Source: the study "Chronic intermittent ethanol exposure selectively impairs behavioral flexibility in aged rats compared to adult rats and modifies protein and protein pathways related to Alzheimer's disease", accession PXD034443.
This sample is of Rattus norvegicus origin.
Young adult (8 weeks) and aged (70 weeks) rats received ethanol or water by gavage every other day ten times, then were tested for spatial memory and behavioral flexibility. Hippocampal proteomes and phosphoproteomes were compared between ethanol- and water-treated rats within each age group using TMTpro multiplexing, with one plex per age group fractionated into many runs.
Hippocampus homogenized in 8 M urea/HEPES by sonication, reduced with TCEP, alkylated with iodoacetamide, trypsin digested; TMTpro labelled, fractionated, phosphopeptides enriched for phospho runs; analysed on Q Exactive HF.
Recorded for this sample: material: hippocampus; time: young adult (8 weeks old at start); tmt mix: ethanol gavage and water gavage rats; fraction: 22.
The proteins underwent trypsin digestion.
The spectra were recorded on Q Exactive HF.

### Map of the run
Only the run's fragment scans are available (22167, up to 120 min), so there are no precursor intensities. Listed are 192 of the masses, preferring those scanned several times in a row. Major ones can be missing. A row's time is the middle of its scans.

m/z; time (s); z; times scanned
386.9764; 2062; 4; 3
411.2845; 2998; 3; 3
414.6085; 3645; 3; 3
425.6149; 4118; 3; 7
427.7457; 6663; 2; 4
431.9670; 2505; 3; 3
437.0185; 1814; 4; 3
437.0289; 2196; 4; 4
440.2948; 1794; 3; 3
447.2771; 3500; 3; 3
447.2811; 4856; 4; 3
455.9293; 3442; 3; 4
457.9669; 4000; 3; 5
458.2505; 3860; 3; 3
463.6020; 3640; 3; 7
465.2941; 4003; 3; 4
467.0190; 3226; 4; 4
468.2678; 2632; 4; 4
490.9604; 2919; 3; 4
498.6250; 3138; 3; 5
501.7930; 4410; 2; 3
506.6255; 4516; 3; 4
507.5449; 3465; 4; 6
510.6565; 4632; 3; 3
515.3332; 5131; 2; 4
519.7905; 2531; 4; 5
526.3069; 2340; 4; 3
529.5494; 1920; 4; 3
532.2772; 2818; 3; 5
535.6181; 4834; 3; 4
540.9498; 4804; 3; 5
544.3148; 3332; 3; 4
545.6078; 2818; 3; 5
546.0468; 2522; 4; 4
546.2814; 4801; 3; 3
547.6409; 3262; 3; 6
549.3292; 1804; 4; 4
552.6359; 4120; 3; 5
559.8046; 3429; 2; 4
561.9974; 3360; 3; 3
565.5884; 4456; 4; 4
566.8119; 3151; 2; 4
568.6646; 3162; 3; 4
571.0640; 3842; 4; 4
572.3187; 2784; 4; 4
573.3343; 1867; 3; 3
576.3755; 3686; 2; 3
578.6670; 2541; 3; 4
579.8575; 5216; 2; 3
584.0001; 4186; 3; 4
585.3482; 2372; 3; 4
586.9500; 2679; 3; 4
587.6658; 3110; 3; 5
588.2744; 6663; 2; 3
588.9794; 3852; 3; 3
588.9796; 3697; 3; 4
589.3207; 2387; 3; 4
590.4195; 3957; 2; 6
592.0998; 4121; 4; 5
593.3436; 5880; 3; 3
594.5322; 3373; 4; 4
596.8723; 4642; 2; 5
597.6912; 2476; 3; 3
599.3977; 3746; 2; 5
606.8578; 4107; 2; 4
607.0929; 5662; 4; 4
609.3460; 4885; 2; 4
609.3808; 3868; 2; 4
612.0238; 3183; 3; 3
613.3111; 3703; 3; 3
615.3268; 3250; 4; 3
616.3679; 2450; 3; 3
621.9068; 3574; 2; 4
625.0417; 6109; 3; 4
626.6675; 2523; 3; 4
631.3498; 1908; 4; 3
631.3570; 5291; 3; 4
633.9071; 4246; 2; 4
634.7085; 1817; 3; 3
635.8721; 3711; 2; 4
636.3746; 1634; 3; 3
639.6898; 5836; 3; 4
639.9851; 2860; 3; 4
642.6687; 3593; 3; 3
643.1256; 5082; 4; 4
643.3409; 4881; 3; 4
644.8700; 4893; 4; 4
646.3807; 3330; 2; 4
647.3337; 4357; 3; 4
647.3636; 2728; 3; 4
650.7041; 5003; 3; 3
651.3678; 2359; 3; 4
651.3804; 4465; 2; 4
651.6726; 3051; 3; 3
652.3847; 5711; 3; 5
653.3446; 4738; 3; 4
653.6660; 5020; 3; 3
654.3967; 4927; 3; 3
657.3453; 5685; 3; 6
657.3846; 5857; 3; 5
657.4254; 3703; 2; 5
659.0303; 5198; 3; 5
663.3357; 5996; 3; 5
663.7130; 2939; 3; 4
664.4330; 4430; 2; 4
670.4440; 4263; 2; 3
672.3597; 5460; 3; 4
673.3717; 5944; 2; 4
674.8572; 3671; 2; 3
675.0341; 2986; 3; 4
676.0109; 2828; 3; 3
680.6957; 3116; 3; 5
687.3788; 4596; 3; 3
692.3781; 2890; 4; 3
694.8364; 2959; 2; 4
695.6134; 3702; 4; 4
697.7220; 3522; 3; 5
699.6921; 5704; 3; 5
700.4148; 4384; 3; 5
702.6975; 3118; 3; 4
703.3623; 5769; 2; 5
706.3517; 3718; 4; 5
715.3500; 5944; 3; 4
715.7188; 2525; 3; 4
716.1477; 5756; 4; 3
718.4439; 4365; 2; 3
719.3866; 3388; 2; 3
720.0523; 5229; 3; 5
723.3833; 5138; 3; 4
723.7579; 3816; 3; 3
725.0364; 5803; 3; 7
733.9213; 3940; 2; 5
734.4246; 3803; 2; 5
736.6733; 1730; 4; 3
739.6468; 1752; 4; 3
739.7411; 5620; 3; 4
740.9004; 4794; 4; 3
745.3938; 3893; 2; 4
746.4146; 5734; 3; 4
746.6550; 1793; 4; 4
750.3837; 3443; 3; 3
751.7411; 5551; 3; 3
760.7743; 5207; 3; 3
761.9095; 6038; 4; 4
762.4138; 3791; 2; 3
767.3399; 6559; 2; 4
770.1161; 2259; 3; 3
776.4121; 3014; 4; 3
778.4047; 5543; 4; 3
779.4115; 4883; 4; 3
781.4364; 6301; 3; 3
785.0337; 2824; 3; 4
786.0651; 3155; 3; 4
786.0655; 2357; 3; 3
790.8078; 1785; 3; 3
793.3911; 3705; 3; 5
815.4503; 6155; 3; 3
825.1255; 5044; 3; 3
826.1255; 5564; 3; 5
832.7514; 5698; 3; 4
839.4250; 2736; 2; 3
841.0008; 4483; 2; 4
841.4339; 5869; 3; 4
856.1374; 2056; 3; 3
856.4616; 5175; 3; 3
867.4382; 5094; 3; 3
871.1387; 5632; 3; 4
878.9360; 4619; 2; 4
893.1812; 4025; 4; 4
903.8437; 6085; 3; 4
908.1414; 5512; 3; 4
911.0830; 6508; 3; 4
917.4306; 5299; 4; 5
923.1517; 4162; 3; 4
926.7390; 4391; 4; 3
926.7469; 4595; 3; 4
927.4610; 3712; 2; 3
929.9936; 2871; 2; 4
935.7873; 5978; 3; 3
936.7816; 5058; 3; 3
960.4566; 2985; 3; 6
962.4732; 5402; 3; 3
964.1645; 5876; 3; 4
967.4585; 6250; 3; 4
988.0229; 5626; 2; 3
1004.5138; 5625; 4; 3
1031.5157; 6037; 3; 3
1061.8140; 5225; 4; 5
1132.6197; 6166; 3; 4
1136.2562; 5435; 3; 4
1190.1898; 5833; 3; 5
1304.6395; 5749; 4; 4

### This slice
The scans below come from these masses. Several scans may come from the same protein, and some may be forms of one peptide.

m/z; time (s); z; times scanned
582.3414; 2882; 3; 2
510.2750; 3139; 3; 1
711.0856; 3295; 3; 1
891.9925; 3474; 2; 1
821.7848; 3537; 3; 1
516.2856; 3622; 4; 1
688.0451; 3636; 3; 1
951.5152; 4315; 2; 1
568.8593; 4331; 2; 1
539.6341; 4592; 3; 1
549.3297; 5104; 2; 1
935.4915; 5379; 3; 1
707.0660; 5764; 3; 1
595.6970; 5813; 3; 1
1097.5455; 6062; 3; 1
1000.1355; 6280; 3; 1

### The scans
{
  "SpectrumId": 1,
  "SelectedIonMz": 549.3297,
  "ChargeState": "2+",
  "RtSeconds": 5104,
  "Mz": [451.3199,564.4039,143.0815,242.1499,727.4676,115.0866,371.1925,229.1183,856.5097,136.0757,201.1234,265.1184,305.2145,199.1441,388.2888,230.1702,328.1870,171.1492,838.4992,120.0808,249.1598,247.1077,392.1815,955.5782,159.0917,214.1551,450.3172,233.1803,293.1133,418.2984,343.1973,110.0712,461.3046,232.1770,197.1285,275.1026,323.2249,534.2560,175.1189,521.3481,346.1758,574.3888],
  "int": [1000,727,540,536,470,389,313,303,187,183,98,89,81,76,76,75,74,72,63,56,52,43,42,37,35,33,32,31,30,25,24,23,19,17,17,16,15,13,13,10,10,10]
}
Fragment annotation:
451.3199 → y1
564.4039 → y2
727.4676 → y3
371.1925 → b4
534.2560 → b5
343.1973 → a4
201.1234 → internal IS
136.0757 → imm Y
305.2145 → tag ion
Peptide candidates:
* (ac)-GISAYLK(tmtpro) (good, 90%)
From: RCG24382 (rCG_24382, A6K5D4)

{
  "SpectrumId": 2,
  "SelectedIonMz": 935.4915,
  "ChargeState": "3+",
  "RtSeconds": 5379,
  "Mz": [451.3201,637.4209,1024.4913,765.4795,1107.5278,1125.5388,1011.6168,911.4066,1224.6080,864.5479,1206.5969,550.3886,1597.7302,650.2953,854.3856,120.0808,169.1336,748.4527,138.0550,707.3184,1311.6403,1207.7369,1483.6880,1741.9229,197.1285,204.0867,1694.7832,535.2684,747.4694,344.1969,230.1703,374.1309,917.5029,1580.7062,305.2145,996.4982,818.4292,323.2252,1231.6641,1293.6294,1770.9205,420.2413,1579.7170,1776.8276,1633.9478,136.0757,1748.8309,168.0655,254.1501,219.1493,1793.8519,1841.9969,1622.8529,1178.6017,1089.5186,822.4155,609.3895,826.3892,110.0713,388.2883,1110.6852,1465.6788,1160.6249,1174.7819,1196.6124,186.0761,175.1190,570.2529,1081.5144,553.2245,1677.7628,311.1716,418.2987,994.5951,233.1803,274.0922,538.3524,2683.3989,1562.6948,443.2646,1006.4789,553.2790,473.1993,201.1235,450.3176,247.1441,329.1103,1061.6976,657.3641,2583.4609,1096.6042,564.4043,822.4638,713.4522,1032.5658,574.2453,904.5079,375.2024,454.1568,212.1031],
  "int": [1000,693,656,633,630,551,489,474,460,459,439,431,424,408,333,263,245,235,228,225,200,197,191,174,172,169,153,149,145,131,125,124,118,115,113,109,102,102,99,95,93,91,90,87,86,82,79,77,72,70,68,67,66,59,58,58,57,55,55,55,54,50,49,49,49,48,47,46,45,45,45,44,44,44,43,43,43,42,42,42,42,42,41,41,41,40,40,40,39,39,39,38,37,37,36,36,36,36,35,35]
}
Fragment annotation:
451.3201 → y1
550.3886 → y2
637.4209 → y3
765.4795 → y4
864.5479 → y5
1011.6168 → y6
1110.6852 → y7
1207.7369 → y8
420.2413 → b1
535.2684 → b2
650.2953 → b3
707.3184 → b4
854.3856 → b5
911.4066 → b6
1024.4913 → b7
1125.5388 → b8
1224.6080 → b9
1311.6403 → b10
1483.6880 → b12
1597.7302 → b13
1694.7832 → b14
1793.8519 → b15
747.4694 → y4-H2O
748.4527 → y4-NH3
994.5951 → y6-NH3
1006.4789 → b7-H2O
1107.5278 → b8-H2O
1206.5969 → b9-H2O
1293.6294 → b10-H2O
1465.6788 → b12-H2O
1579.7170 → b13-H2O
1580.7062 → b13-NH3
1677.7628 → b14-NH3
1776.8276 → b15-NH3
826.3892 → a5
996.4982 → a7
1196.6124 → a9
169.1336 → internal PV-CO
197.1285 → internal PV
201.1235 → internal TV
212.1031 → internal NP
219.1493 → internal VF-CO
247.1441 → internal VF
311.1716 → internal NPV
344.1969 → internal PVF
374.1309 → internal SGDN
375.2024 → internal FVQ
443.2646 → internal PVFV
120.0808 → imm F
305.2145 → tag ion
Peptide candidates:
* (tmtpro)-DDN(deam)GFGLTVSGDNPVFVQSVK(tmtpro) (firm, 99%)
From: Rho guanine nucleotide exchange factor 12 (Arhgef12, Q5BMA6)

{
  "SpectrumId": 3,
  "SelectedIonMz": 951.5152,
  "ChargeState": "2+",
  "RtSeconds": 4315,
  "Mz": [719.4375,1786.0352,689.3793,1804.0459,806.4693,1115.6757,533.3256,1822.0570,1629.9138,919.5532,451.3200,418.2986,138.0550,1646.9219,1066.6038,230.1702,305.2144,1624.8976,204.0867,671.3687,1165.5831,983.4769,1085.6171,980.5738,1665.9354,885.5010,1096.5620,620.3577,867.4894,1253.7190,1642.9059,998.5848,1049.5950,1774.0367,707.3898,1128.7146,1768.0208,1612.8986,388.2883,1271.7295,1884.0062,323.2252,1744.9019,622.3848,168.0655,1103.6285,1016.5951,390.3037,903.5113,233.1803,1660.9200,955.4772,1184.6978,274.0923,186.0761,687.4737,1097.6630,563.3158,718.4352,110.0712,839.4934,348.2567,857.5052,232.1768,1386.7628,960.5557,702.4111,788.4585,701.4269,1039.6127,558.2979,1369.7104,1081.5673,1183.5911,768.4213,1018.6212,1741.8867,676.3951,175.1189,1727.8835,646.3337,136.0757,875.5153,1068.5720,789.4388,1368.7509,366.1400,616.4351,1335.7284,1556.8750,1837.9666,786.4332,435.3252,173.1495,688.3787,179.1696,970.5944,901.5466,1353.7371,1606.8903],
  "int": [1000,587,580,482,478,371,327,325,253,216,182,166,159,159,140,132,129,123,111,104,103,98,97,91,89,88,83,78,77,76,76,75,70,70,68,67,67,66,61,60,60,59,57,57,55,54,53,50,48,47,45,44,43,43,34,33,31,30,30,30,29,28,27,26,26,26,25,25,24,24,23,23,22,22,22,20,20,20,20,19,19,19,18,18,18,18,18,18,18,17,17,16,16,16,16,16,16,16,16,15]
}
Fragment annotation:
451.3200 → y1
622.3848 → y3
719.4375 → y4
806.4693 → y5
919.5532 → y6
1018.6212 → y7
1115.6757 → y8
1369.7104 → y10
418.2986 → b1
533.3256 → b2
620.3577 → b3
983.4769 → b6
1096.5620 → b7
1183.5911 → b8
701.4269 → y4-H2O
702.4111 → y4-NH3
788.4585 → y5-H2O
789.4388 → y5-NH3
901.5466 → y6-H2O
1097.6630 → y8-H2O
1184.6978 → y9-H3PO4
1271.7295 → y10-H3PO4
1386.7628 → y11-H3PO4
689.3793 → b4-H3PO4
786.4332 → b5-H3PO4
885.5010 → b6-H3PO4
998.5848 → b7-H3PO4
1085.6171 → b8-H3PO4
1165.5831 → b8-H2O
1353.7371 → b11-H3PO4
390.3037 → a1
955.4772 → a6
1068.5720 → a7
305.2144 → tag ion
Peptide candidates:
* (tmtpro)-LDSS(ph)PVLSPGNK(tmtpro) (firm, 99%)
From: Misshapen-like kinase 1 (Mink1, F1LP90)

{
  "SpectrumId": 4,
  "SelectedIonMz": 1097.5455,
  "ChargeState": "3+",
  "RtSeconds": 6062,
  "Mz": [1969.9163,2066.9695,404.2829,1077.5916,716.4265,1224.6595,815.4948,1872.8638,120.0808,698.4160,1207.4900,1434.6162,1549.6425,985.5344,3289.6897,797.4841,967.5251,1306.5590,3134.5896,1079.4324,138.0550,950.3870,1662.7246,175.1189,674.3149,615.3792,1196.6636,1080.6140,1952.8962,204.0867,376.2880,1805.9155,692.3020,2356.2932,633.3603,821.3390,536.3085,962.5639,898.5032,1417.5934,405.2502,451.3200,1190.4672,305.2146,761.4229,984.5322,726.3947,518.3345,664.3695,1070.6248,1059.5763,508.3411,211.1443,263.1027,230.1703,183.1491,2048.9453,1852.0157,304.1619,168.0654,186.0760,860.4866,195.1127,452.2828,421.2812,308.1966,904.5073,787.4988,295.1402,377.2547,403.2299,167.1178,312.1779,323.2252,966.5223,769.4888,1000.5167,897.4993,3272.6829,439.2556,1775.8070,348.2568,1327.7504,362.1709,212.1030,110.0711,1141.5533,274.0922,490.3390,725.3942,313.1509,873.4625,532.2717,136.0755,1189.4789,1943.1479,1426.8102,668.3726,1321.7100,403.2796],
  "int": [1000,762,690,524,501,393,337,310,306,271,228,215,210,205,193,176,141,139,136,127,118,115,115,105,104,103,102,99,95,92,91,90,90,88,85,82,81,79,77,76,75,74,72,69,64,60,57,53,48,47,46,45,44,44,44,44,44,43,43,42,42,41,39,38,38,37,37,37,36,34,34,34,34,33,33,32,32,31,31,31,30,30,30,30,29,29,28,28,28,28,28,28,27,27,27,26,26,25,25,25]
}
Fragment annotation:
175.1189 → y1
304.1619 → y2
403.2299 → y3
532.2717 → y4
692.3020 → y5
821.3390 → y6
950.3870 → y7
1079.4324 → y8
1207.4900 → y9
1306.5590 → y10
1434.6162 → y11
1549.6425 → y12
1662.7246 → y13
1775.8070 → y14
1872.8638 → y15
1969.9163 → y16
2066.9695 → y17
404.2829 → b1
615.3792 → b3
716.4265 → b4
815.4948 → b5
962.5639 → b6
1077.5916 → b7
1224.6595 → b8
1321.7100 → b9
1189.4789 → y9-H2O
1190.4672 → y9-NH3
1417.5934 → y11-NH3
1952.8962 → y16-NH3
2048.9453 → y17-H2O
698.4160 → b4-H2O
797.4841 → b5-H2O
1059.5763 → b7-H2O
376.2880 → a1
787.4988 → a5
1196.6636 → a8
167.1178 → internal PP-CO
183.1491 → internal PL-CO
195.1127 → internal PP
211.1443 → internal PL
212.1030 → internal PN
263.1027 → internal FD
295.1402 → internal PNT-H2O
308.1966 → internal PPL
313.1509 → internal PNT
362.1709 → internal VFD
405.2502 → internal PPPL
421.2812 → internal PPLL
439.2556 → internal PLLD
518.3345 → internal PPPLL
536.3085 → internal PPLLD
633.3603 → internal PPPLLD
664.3695 → internal PPLLDQ
674.3149 → internal PNTVFD
120.0808 → imm F
305.2146 → tag ion
Peptide candidates:
* (tmtpro)-VPNTVFDFPPPLLDQVQEEEC(cam)EVER (firm, 99%)
From: Rho guanine nucleotide exchange factor 12 (Arhgef12, Q5BMA6)

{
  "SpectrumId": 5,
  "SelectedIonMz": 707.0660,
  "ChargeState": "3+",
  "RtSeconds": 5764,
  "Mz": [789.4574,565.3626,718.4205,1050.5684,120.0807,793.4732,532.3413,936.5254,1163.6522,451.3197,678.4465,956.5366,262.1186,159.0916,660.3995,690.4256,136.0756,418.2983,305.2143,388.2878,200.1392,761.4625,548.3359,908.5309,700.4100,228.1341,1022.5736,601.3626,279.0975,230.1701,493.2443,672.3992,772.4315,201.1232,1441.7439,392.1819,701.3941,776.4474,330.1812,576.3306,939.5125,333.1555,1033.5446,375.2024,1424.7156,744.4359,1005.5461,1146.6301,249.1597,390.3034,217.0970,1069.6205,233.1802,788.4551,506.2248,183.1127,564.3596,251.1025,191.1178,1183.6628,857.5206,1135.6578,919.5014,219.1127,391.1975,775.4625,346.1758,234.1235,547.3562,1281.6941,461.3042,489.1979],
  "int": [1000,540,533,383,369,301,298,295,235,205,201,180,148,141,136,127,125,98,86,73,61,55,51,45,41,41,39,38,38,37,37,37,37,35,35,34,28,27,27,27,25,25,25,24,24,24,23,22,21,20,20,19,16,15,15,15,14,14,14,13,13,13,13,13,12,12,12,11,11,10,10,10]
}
Fragment annotation:
451.3197 → y1
565.3626 → y2
678.4465 → y3
793.4732 → y4
956.5366 → y5
1069.6205 → y6
1183.6628 → y7
701.3941 → y9 2+
418.2983 → b1
532.3413 → b2
718.4205 → b3
789.4574 → b4
936.5254 → b5
1050.5684 → b6
1163.6522 → b7
1441.7439 → b9
547.3562 → y2-H2O
548.3359 → y2-NH3
775.4625 → y4-H2O
776.4474 → y4-NH3
939.5125 → y5-NH3
700.4100 → b3-H2O
772.4315 → b4-NH3
919.5014 → b5-NH3
1033.5446 → b6-NH3
1146.6301 → b7-NH3
1424.7156 → b9-NH3
390.3034 → a1
690.4256 → a3
761.4625 → a4
908.5309 → a5
1022.5736 → a6
1135.6578 → a7
191.1178 → internal AF-CO
200.1392 → internal NL-CO
219.1127 → internal AF
228.1341 → internal NL
234.1235 → internal FN-CO
251.1025 → internal YD-CO
262.1186 → internal FN
279.0975 → internal YD
333.1555 → internal AFN
375.2024 → internal FNL
391.1975 → internal NLY
392.1819 → internal LYD
506.2248 → internal NLYD
120.0807 → imm F
136.0756 → imm Y
159.0916 → imm W
305.2143 → tag ion
Peptide candidates:
* (tmtpro)-LNWAFNLYDINK(tmtpro) (firm, 99%)
From: Kv channel-interacting protein 4 (Kcnip4, Q99MG9)

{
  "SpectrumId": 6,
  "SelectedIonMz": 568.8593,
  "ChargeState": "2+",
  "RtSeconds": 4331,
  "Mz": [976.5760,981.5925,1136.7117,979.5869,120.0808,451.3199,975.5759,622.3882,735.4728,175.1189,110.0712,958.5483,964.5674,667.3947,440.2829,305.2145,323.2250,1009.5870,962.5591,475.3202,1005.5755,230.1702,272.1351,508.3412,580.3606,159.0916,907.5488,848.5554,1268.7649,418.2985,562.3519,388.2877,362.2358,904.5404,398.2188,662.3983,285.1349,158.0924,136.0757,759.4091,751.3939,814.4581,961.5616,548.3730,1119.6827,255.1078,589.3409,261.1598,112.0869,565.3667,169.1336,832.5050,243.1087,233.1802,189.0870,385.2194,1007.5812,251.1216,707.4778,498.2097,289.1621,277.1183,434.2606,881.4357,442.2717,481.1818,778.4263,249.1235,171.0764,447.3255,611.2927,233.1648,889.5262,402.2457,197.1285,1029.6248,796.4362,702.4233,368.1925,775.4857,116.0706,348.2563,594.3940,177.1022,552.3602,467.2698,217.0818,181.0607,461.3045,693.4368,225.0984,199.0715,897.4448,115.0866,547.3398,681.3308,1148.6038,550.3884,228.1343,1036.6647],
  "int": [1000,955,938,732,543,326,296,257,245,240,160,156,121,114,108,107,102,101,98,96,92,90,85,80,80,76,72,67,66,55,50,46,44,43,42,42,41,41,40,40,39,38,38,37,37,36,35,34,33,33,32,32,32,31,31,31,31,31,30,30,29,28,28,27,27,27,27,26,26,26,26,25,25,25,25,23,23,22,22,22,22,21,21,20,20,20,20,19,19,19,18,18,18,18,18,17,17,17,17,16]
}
Fragment annotation:
175.1189 → y1
289.1621 → y2
402.2457 → y3
662.3983 → y5
775.4857 → y6
362.2358 → b1
475.3202 → b2
622.3882 → b3
735.4728 → b4
848.5554 → b5
158.0924 → y1-NH3
272.1351 → y2-NH3
385.2194 → y3-NH3
447.3255 → a2
594.3940 → a3
707.4778 → a4
1136.7117 → prec
112.0869 → imm R-NH3
120.0808 → imm F
305.2145 → tag ion
Peptide candidates:
* (tmtpro)-GIFLLNR (tentative, 50%)
* (tmtpro)-GIFILNR (tentative, 50%)
From: SMEK homolog 1 (Ppp4r3a, A0A8I6AS21)

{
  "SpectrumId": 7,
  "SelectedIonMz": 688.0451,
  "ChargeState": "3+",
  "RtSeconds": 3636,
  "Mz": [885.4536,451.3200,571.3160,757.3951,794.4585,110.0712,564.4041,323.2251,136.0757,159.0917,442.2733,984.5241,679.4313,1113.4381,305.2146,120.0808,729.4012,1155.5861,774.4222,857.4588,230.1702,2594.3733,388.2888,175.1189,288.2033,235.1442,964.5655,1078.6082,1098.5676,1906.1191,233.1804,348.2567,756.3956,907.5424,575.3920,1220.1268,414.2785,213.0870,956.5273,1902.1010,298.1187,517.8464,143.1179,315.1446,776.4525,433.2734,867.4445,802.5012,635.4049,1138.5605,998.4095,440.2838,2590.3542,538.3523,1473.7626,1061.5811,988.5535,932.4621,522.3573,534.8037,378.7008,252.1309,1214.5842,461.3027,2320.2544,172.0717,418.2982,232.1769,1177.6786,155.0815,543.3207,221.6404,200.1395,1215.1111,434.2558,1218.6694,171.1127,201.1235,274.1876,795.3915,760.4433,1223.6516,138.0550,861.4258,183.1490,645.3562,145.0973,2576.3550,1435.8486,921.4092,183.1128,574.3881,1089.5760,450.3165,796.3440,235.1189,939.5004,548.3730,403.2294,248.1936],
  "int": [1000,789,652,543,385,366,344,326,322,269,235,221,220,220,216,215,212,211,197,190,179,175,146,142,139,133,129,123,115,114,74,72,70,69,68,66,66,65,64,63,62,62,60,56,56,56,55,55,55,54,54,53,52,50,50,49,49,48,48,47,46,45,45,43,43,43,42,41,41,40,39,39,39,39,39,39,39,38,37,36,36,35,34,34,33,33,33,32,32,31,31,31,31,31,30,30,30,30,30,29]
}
Fragment annotation:
451.3200 → y1
564.4041 → y2
679.4313 → y3
794.4585 → y4
907.5424 → y5
964.5655 → y6
1078.6082 → y7
1177.6786 → y8
442.2733 → b1
221.6404 → b1 2+
571.3160 → b2
757.3951 → b3
885.4536 → b4
984.5241 → b5
1098.5676 → b6
1155.5861 → b7
776.4525 → y4-H2O
1061.5811 → y7-NH3
867.4445 → b4-H2O
1138.5605 → b7-NH3
414.2785 → a1
543.3207 → a2
729.4012 → a3
857.4588 → a4
956.5273 → a5
143.1179 → internal GL-CO
171.1127 → internal GL
172.0717 → internal NG
315.1446 → internal WQ
110.0712 → imm H
159.0917 → imm W
305.2146 → tag ion
Peptide candidates:
* (tmtpro)-HEWQVNGLDDIK(tmtpro) (firm, 99%)
From: Cofilin 2, muscle (Predicted), isoform CRA_b (Cfl2, A6HBL2)

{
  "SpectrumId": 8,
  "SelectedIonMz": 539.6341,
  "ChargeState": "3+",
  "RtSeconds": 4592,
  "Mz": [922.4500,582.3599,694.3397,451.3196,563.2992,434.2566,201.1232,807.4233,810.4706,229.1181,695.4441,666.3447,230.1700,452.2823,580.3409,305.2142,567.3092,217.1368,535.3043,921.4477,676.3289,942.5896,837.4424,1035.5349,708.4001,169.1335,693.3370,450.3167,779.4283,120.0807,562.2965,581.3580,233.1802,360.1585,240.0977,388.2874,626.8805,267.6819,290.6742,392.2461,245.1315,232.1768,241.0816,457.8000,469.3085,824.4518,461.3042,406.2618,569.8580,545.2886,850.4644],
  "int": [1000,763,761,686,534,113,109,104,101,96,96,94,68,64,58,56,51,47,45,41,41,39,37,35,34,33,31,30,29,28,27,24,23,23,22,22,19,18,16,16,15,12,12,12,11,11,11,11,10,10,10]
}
Fragment annotation:
451.3196 → y1
582.3599 → y2
695.4441 → y3
810.4706 → y4
434.2566 → b1
563.2992 → b2
694.3397 → b3
807.4233 → b4
922.4500 → b5
1035.5349 → b6
545.2886 → b2-H2O
676.3289 → b3-H2O
406.2618 → a1
535.3043 → a2
666.3447 → a3
779.4283 → a4
201.1232 → internal LD-CO
217.1368 → internal ML-CO
229.1181 → internal LD
245.1315 → internal ML
360.1585 → internal MLD
305.2142 → tag ion
Peptide candidates:
* (tmtpro)-EEMLDIMK(tmtpro) (firm, 99%)
From: Kv channel-interacting protein 4 (Kcnip4, Q99MG9) (or a close relative)

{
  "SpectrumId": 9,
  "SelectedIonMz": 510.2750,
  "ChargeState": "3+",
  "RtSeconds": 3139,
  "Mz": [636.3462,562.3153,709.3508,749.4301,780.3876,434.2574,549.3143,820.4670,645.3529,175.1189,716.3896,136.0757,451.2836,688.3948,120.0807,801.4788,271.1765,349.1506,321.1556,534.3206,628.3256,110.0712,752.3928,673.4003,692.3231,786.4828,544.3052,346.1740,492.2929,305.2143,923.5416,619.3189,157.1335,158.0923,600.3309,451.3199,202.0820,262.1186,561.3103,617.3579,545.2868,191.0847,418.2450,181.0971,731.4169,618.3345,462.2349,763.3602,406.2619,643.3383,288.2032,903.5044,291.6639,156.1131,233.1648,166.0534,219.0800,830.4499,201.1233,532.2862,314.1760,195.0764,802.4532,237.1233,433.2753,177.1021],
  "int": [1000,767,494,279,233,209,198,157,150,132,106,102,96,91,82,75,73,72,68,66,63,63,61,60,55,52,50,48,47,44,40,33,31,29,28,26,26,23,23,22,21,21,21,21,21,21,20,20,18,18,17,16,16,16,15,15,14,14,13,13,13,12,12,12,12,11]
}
Fragment annotation:
175.1189 → y1
288.2032 → y2
492.2929 → y4
549.3143 → y5
636.3462 → y6
749.4301 → y7
820.4670 → y8
434.2574 → b1
562.3153 → b2
709.3508 → b3
780.3876 → b4
158.0923 → y1-NH3
271.1765 → y2-NH3
418.2450 → y3-NH3
532.2862 → y5-NH3
618.3345 → y6-H2O
619.3189 → y6-NH3
731.4169 → y7-H2O
802.4532 → y8-H2O
903.5044 → y9-CH4SO
544.3052 → b2-H2O
545.2868 → b2-NH3
645.3529 → b3-CH4SO
692.3231 → b3-NH3
716.3896 → b4-CH4SO
763.3602 → b4-NH3
406.2619 → a1
534.3206 → a2
752.3928 → a4
191.0847 → internal M(ox)A-CO
201.1233 → internal IS
202.0820 → internal SGG
219.0800 → internal M(ox)A
262.1186 → internal GGF
349.1506 → internal SGGF
120.0807 → imm F
305.2143 → tag ion
Peptide candidates:
* (tmtpro)-EQM(ox)AISGGFIR (firm, 99%)
From: Synaptosomal-associated protein 25 (Snap25, P60881)

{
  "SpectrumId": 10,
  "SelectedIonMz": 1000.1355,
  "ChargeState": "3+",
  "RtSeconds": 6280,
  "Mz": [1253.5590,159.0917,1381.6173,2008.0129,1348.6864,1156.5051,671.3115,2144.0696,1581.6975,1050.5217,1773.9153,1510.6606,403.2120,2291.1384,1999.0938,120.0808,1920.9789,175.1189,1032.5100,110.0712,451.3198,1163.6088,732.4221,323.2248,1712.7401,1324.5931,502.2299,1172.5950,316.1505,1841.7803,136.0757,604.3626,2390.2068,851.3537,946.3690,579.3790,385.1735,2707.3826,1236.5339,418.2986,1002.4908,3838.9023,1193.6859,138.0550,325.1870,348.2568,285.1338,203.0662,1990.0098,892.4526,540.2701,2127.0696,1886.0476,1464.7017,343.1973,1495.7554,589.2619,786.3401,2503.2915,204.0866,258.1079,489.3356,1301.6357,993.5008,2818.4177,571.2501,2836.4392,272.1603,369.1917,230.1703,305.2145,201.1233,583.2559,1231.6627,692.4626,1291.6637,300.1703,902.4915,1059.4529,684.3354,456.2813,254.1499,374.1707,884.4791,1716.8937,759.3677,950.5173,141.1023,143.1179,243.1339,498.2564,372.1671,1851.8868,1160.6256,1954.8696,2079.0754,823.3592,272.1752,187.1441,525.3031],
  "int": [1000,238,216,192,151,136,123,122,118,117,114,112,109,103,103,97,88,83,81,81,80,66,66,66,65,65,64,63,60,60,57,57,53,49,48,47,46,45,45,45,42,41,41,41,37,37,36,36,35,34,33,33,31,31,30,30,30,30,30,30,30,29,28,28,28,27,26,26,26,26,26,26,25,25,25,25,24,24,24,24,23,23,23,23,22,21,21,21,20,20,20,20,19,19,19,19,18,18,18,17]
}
Fragment annotation:
175.1189 → y1
403.2120 → y3
540.2701 → y4
671.3115 → y5
786.3401 → y6
946.3690 → y7
1059.4529 → y8
1156.5051 → y9
1253.5590 → y10
1324.5931 → y11
1381.6173 → y12
1510.6606 → y13
1581.6975 → y14
1712.7401 → y15
1841.7803 → y16
1954.8696 → y17
203.0662 → b2
316.1505 → b3
502.2299 → b4
589.2619 → b5
759.3677 → b7
1236.5339 → y10-NH3
571.2501 → b5-H2O
684.3354 → b6-H2O
201.1233 → internal SL
243.1339 → internal IE
254.1499 → internal GIT-H2O
258.1079 → internal AEG
272.1603 → internal GIT
272.1752 → internal IW-CO
300.1703 → internal IW
343.1973 → internal GITA
583.2559 → internal PPLC(cam)D
110.0712 → imm H
159.0917 → imm W
Peptide candidates:
* SDIWSLGITAIEMAEGAPPLC(cam)DMHPMR (fair, 65%)
* SDLWSLGITAIEMAEGAPPLC(cam)DMHPMR (speculative, 30%)
From: Misshapen-like kinase 1 (Mink1, F1LP90)

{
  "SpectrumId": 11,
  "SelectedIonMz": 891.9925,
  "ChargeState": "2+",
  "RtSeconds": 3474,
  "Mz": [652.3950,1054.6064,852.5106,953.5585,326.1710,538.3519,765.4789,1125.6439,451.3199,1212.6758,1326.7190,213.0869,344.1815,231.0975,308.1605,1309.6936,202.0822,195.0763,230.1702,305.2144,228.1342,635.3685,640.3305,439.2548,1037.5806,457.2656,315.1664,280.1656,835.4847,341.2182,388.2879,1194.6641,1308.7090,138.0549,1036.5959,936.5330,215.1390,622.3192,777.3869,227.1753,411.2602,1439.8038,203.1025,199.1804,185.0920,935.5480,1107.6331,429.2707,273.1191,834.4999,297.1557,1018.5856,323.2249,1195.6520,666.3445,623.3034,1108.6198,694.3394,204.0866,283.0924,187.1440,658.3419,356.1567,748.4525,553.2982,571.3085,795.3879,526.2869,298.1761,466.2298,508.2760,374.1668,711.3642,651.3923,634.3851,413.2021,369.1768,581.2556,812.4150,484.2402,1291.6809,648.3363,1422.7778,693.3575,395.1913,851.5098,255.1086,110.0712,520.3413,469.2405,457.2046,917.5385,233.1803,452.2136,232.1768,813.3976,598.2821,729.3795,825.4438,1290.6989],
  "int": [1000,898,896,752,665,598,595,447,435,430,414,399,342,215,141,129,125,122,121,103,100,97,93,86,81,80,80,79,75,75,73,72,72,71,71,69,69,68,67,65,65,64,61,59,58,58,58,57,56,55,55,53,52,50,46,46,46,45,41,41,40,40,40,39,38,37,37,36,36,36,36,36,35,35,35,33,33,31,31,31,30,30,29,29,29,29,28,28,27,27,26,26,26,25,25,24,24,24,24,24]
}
Fragment annotation:
451.3199 → y1
538.3519 → y2
652.3950 → y3
765.4789 → y4
852.5106 → y5
953.5585 → y6
1054.6064 → y7
1125.6439 → y8
1212.6758 → y9
1326.7190 → y10
1439.8038 → y11
231.0975 → b2
344.1815 → b3
457.2656 → b4
571.3085 → b5
658.3419 → b6
729.3795 → b7
520.3413 → y2-H2O
634.3851 → y3-H2O
635.3685 → y3-NH3
748.4525 → y4-NH3
834.4999 → y5-H2O
835.4847 → y5-NH3
935.5480 → y6-H2O
936.5330 → y6-NH3
1036.5959 → y7-H2O
1037.5806 → y7-NH3
1107.6331 → y8-H2O
1108.6198 → y8-NH3
1194.6641 → y9-H2O
1195.6520 → y9-NH3
1308.7090 → y10-H2O
1309.6936 → y10-NH3
1422.7778 → y11-NH3
213.0869 → b2-H2O
326.1710 → b3-H2O
439.2548 → b4-H2O
553.2982 → b5-H2O
640.3305 → b6-H2O
711.3642 → b7-H2O
812.4150 → b8-H2O
813.3976 → b8-NH3
203.1025 → a2
429.2707 → a4
187.1440 → internal TL-CO
199.1804 → internal LL-CO
202.0822 → internal NS
215.1390 → internal TL
227.1753 → internal LL
228.1342 → internal LN
255.1086 → internal NSA-H2O
273.1191 → internal NSA
297.1557 → internal LNS-H2O
315.1664 → internal LNS
341.2182 → internal LLN
374.1668 → internal NSAT
305.2144 → tag ion
Peptide candidates:
* ETLLNSATTSLNSK(tmtpro) (firm, 99%)
From: T-complex protein 1 subunit delta (Cct4, Q7TPB1)

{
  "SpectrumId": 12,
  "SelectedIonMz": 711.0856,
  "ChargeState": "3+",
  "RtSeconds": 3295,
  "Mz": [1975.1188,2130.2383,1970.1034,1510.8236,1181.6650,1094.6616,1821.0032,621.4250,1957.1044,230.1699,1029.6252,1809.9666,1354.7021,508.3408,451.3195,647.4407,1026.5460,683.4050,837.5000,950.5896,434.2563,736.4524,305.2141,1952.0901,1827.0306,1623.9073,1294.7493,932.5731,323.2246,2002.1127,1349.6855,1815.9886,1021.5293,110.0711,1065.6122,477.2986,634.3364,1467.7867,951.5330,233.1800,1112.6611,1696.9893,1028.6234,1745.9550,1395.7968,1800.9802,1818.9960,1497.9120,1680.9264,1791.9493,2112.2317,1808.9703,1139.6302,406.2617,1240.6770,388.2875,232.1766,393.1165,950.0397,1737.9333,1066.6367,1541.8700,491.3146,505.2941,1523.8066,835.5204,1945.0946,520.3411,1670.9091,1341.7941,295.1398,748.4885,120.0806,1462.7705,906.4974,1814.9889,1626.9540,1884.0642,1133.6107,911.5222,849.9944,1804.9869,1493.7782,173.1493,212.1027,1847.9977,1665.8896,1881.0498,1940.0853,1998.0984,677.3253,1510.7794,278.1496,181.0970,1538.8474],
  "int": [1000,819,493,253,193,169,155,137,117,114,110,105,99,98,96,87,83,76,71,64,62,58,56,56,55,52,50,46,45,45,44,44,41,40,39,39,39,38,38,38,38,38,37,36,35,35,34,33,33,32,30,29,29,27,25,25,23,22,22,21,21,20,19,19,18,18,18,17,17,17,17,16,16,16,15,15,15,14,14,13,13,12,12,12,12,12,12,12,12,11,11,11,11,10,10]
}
Fragment annotation:
451.3195 → y1
508.3408 → y2
621.4250 → y3
736.4524 → y4
837.5000 → y5
950.5896 → y6
1065.6122 → y7
1497.9120 → y8
1626.9540 → y9
434.2563 → b1
505.2941 → b2
634.3364 → b3
1066.6367 → b4
1181.6650 → b5
1294.7493 → b6
1395.7968 → b7
1510.8236 → b8
1623.9073 → b9
1680.9264 → b10
491.3146 → y2-NH3
932.5731 → y6-H2O
406.2617 → a1
477.2986 → a2
305.2141 → tag ion
Peptide candidates:
* (tmtpro)-EAEK(tmtpro)N(deam)LTDLGK(tmtpro) (firm, 99%)
From: Synaptosomal-associated protein 25 (Snap25, P60881)

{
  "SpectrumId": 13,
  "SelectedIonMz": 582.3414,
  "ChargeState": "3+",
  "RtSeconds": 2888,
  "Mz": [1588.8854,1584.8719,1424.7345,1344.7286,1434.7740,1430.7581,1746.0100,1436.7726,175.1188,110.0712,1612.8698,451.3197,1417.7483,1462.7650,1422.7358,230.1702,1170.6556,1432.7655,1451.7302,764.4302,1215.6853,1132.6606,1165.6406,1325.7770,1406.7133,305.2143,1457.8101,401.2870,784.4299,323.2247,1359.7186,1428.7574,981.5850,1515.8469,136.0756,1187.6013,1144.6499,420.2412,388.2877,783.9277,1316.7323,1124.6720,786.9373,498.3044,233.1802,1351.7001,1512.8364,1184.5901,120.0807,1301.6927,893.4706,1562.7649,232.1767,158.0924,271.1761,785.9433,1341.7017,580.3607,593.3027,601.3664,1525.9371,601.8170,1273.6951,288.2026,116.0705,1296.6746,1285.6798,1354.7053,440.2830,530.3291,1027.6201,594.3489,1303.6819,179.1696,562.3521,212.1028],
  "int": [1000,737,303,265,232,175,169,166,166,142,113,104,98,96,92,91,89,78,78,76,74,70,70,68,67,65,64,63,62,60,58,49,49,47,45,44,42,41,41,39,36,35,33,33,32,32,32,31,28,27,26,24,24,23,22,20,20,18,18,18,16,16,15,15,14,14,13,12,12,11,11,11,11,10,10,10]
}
Fragment annotation:
175.1188 → y1
288.2026 → y2
401.2870 → y3
530.3291 → y4
601.3664 → y5
764.4302 → y6
893.4706 → y7
1325.7770 → y8
420.2412 → b1
981.5850 → b3
1144.6499 → b4
1215.6853 → b5
1344.7286 → b6
1457.8101 → b7
158.0924 → y1-NH3
271.1761 → y2-NH3
1316.7323 → a6
136.0756 → imm Y
305.2143 → tag ion
Peptide candidates:
* (tmtpro)-DK(tmtpro)EYAEIIR (firm, 99%)
From: E2 ubiquitin-conjugating enzyme (Ube2r2, B2RZ96)

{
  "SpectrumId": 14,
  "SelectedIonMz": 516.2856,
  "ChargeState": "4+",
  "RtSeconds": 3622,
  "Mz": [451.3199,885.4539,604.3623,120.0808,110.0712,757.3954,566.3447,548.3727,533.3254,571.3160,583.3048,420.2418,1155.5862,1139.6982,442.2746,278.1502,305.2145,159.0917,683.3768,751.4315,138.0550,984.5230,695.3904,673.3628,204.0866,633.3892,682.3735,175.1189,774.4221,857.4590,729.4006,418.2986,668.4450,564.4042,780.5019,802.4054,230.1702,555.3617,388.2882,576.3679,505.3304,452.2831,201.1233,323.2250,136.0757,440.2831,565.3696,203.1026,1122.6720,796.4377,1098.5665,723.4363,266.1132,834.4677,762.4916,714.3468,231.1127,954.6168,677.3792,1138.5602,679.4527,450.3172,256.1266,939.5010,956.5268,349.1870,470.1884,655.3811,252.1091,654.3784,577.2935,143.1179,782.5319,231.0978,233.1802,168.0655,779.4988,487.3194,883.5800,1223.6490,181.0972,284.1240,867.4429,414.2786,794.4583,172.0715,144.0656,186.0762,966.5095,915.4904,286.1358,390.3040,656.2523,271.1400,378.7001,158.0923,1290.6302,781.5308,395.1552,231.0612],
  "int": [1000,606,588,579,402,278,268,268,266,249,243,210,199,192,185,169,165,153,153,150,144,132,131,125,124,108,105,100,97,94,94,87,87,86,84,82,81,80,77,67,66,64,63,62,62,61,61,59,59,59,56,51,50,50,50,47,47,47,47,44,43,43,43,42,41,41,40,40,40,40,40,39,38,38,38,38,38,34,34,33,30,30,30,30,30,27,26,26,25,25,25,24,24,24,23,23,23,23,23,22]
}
Same neutral mass as scan 7, in a different charge state and at about the same time. The peaks in common include scan 7's b3, b4, b5, b6, b7, y1, y2 and y4.
Fragment annotation:
451.3199 → y1
564.4042 → y2
794.4583 → y4
442.2746 → b1
571.3160 → b2
757.3954 → b3
885.4539 → b4
984.5230 → b5
1098.5665 → b6
1155.5862 → b7
867.4429 → b4-H2O
966.5095 → b5-H2O
1138.5602 → b7-NH3
414.2786 → a1
729.4006 → a3
857.4590 → a4
956.5268 → a5
271.1400 → internal VNG
110.0712 → imm H
159.0917 → imm W
305.2145 → tag ion
Peptide candidates:
* (tmtpro)-HEWQVNGLDDIK(tmtpro) (firm, 99%)
From: Cofilin 2, muscle (Predicted), isoform CRA_b (Cfl2, A6HBL2)
Further peaks fit a co-eluting peptide: (tmtpro)-LSQLEGVNVER/3 at m/z 516.63, with y1 175.1189, b2 505.3304, b3 633.3892, y6 673.3628, y7 802.4054, y8 915.4904

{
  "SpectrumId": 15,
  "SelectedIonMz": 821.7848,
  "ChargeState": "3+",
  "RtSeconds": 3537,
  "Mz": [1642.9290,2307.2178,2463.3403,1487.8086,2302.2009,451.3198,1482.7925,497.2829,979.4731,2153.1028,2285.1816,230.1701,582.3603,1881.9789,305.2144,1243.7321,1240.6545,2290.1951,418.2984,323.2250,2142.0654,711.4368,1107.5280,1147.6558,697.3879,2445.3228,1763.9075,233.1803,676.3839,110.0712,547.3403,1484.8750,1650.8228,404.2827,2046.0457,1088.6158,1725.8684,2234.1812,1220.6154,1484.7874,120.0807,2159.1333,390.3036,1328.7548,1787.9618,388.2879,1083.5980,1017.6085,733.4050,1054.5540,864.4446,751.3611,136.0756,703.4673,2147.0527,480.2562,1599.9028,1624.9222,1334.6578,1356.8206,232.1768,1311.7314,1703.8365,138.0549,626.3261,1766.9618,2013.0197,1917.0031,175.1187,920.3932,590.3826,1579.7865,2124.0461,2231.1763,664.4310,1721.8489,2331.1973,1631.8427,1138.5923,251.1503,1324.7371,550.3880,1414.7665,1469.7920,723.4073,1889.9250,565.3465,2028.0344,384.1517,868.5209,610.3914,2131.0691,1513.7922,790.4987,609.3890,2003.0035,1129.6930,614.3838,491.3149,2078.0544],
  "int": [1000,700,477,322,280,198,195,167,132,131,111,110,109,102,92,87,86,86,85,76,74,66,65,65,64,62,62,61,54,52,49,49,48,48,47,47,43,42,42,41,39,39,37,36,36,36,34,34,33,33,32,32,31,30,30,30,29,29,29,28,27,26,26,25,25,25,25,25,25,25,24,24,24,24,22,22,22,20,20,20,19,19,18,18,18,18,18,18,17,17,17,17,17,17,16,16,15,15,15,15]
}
Fragment annotation:
451.3198 → y1
582.3603 → y2
697.3879 → y3
1129.6930 → y4
565.3465 → y4 2+
1243.7321 → y5
1356.8206 → y6
1484.8750 → y7
1599.9028 → y8
1787.9618 → y10
1917.0031 → y11
2046.0457 → y12
418.2984 → b1
547.3403 → b2
676.3839 → b3
733.4050 → b4
864.4446 → b5
979.4731 → b6
1107.5280 → b7
1220.6154 → b8
1334.6578 → b9
1766.9618 → b10
1881.9789 → b11
2013.0197 → b12
2028.0344 → y12-H2O
390.3036 → a1
2463.3403 → prec
305.2144 → tag ion
Peptide candidates:
* (tmtpro)-IEEGMDQINK(tmtpro)DMK(tmtpro) (firm, 99%)
From: Synaptosomal-associated protein 25 (Snap25, P60881)

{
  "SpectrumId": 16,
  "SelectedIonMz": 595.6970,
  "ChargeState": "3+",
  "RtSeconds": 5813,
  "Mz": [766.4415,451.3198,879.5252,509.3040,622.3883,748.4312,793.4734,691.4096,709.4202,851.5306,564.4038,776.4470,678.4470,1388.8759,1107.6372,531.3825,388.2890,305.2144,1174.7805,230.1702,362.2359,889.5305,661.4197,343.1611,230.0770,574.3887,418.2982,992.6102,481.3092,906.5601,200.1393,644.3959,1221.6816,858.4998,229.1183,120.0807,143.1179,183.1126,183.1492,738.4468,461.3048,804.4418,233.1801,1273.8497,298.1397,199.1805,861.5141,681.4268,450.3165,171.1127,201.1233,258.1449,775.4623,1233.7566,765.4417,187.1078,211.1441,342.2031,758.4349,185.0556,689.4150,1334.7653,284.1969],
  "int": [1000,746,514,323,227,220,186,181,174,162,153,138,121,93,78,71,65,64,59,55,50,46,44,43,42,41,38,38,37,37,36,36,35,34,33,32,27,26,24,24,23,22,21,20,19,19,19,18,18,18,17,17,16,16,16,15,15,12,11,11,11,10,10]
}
Fragment annotation:
451.3198 → y1
564.4038 → y2
678.4470 → y3
793.4734 → y4
906.5601 → y5
362.2359 → b1
509.3040 → b2
622.3883 → b3
709.4202 → b4
766.4415 → b5
879.5252 → b6
992.6102 → b7
1107.6372 → b8
1221.6816 → b9
1334.7653 → b10
661.4197 → y3-NH3
775.4623 → y4-H2O
776.4470 → y4-NH3
889.5305 → y5-NH3
691.4096 → b4-H2O
748.4312 → b5-H2O
861.5141 → b6-H2O
481.3092 → a2
681.4268 → a4
738.4468 → a5
851.5306 → a6
143.1179 → internal GL-CO
171.1127 → internal GL
183.1126 → internal LS-H2O
201.1233 → internal LS
229.1183 → internal LD
230.0770 → internal DN
258.1449 → internal LSG
284.1969 → internal GLL
342.2031 → internal LLD
343.1611 → internal LDN
120.0807 → imm F
305.2144 → tag ion
Peptide candidates:
* (tmtpro)-GFLSGLLDNIK(tmtpro) (firm, 99%)
From: Mitochondrial import inner membrane translocase subunit TIM44 (Timm44, O35094)

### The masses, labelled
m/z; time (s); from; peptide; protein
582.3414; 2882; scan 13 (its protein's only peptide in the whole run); (tmtpro)-DK(tmtpro)EYAEIIR; Ube2r2 (rests on one peptide)
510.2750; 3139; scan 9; (tmtpro)-EQM(ox)AISGGFIR; Snap25
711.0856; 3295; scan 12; (tmtpro)-EAEK(tmtpro)N(deam)LTDLGK(tmtpro); Snap25
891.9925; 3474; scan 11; ETLLNSATTSLNSK(tmtpro); Cct4
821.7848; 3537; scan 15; (tmtpro)-IEEGMDQINK(tmtpro)DMK(tmtpro); Snap25
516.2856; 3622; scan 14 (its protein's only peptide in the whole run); (tmtpro)-HEWQVNGLDDIK(tmtpro); Cfl2 (rests on one peptide)
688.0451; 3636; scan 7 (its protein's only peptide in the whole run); (tmtpro)-HEWQVNGLDDIK(tmtpro); Cfl2 (rests on one peptide)
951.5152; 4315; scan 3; (tmtpro)-LDSS(ph)PVLSPGNK(tmtpro); Mink1
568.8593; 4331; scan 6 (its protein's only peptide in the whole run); (tmtpro)-GIFLLNR (I or L uncertain); Ppp4r3a (rests on one peptide)
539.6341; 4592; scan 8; (tmtpro)-EEMLDIMK(tmtpro); Kcnip4 (or a close relative)
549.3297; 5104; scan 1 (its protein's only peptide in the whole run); (ac)-GISAYLK(tmtpro); RCG24382 (A6K5D4) (rests on one peptide)
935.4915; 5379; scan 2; (tmtpro)-DDN(deam)GFGLTVSGDNPVFVQSVK(tmtpro); Arhgef12
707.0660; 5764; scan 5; (tmtpro)-LNWAFNLYDINK(tmtpro); Kcnip4
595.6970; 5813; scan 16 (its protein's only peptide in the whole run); (tmtpro)-GFLSGLLDNIK(tmtpro); Timm44 (rests on one peptide)
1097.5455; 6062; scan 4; (tmtpro)-VPNTVFDFPPPLLDQVQEEEC(cam)EVER; Arhgef12
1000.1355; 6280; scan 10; SDIWSLGITAIEMAEGAPPLC(cam)DMHPMR (I or L uncertain); Mink1

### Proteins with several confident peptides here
- Scans 2 and 4: 2 peptides of Rho guanine nucleotide exchange factor 12 (Arhgef12, Q5BMA6). These scans cover residues 78-98 and 706-730 of its 1546 residues.
- Scans 3 and 10: 2 peptides of Misshapen-like kinase 1 (Mink1, F1LP90). These scans cover residues 214-240 and 779-790 of its 1336 residues.
- Scans 5 and 8: 2 peptides of Kv channel-interacting protein 4 (Kcnip4, Q99MG9). These scans cover residues 161-172 and 179-186 of its 250 residues. 1 of the peptides could also come from a close relative.
- Scans 9, 12 and 15: 3 peptides of Synaptosomal-associated protein 25 (Snap25, P60881). These scans cover residues 60-83 and 125-135 of its 206 residues.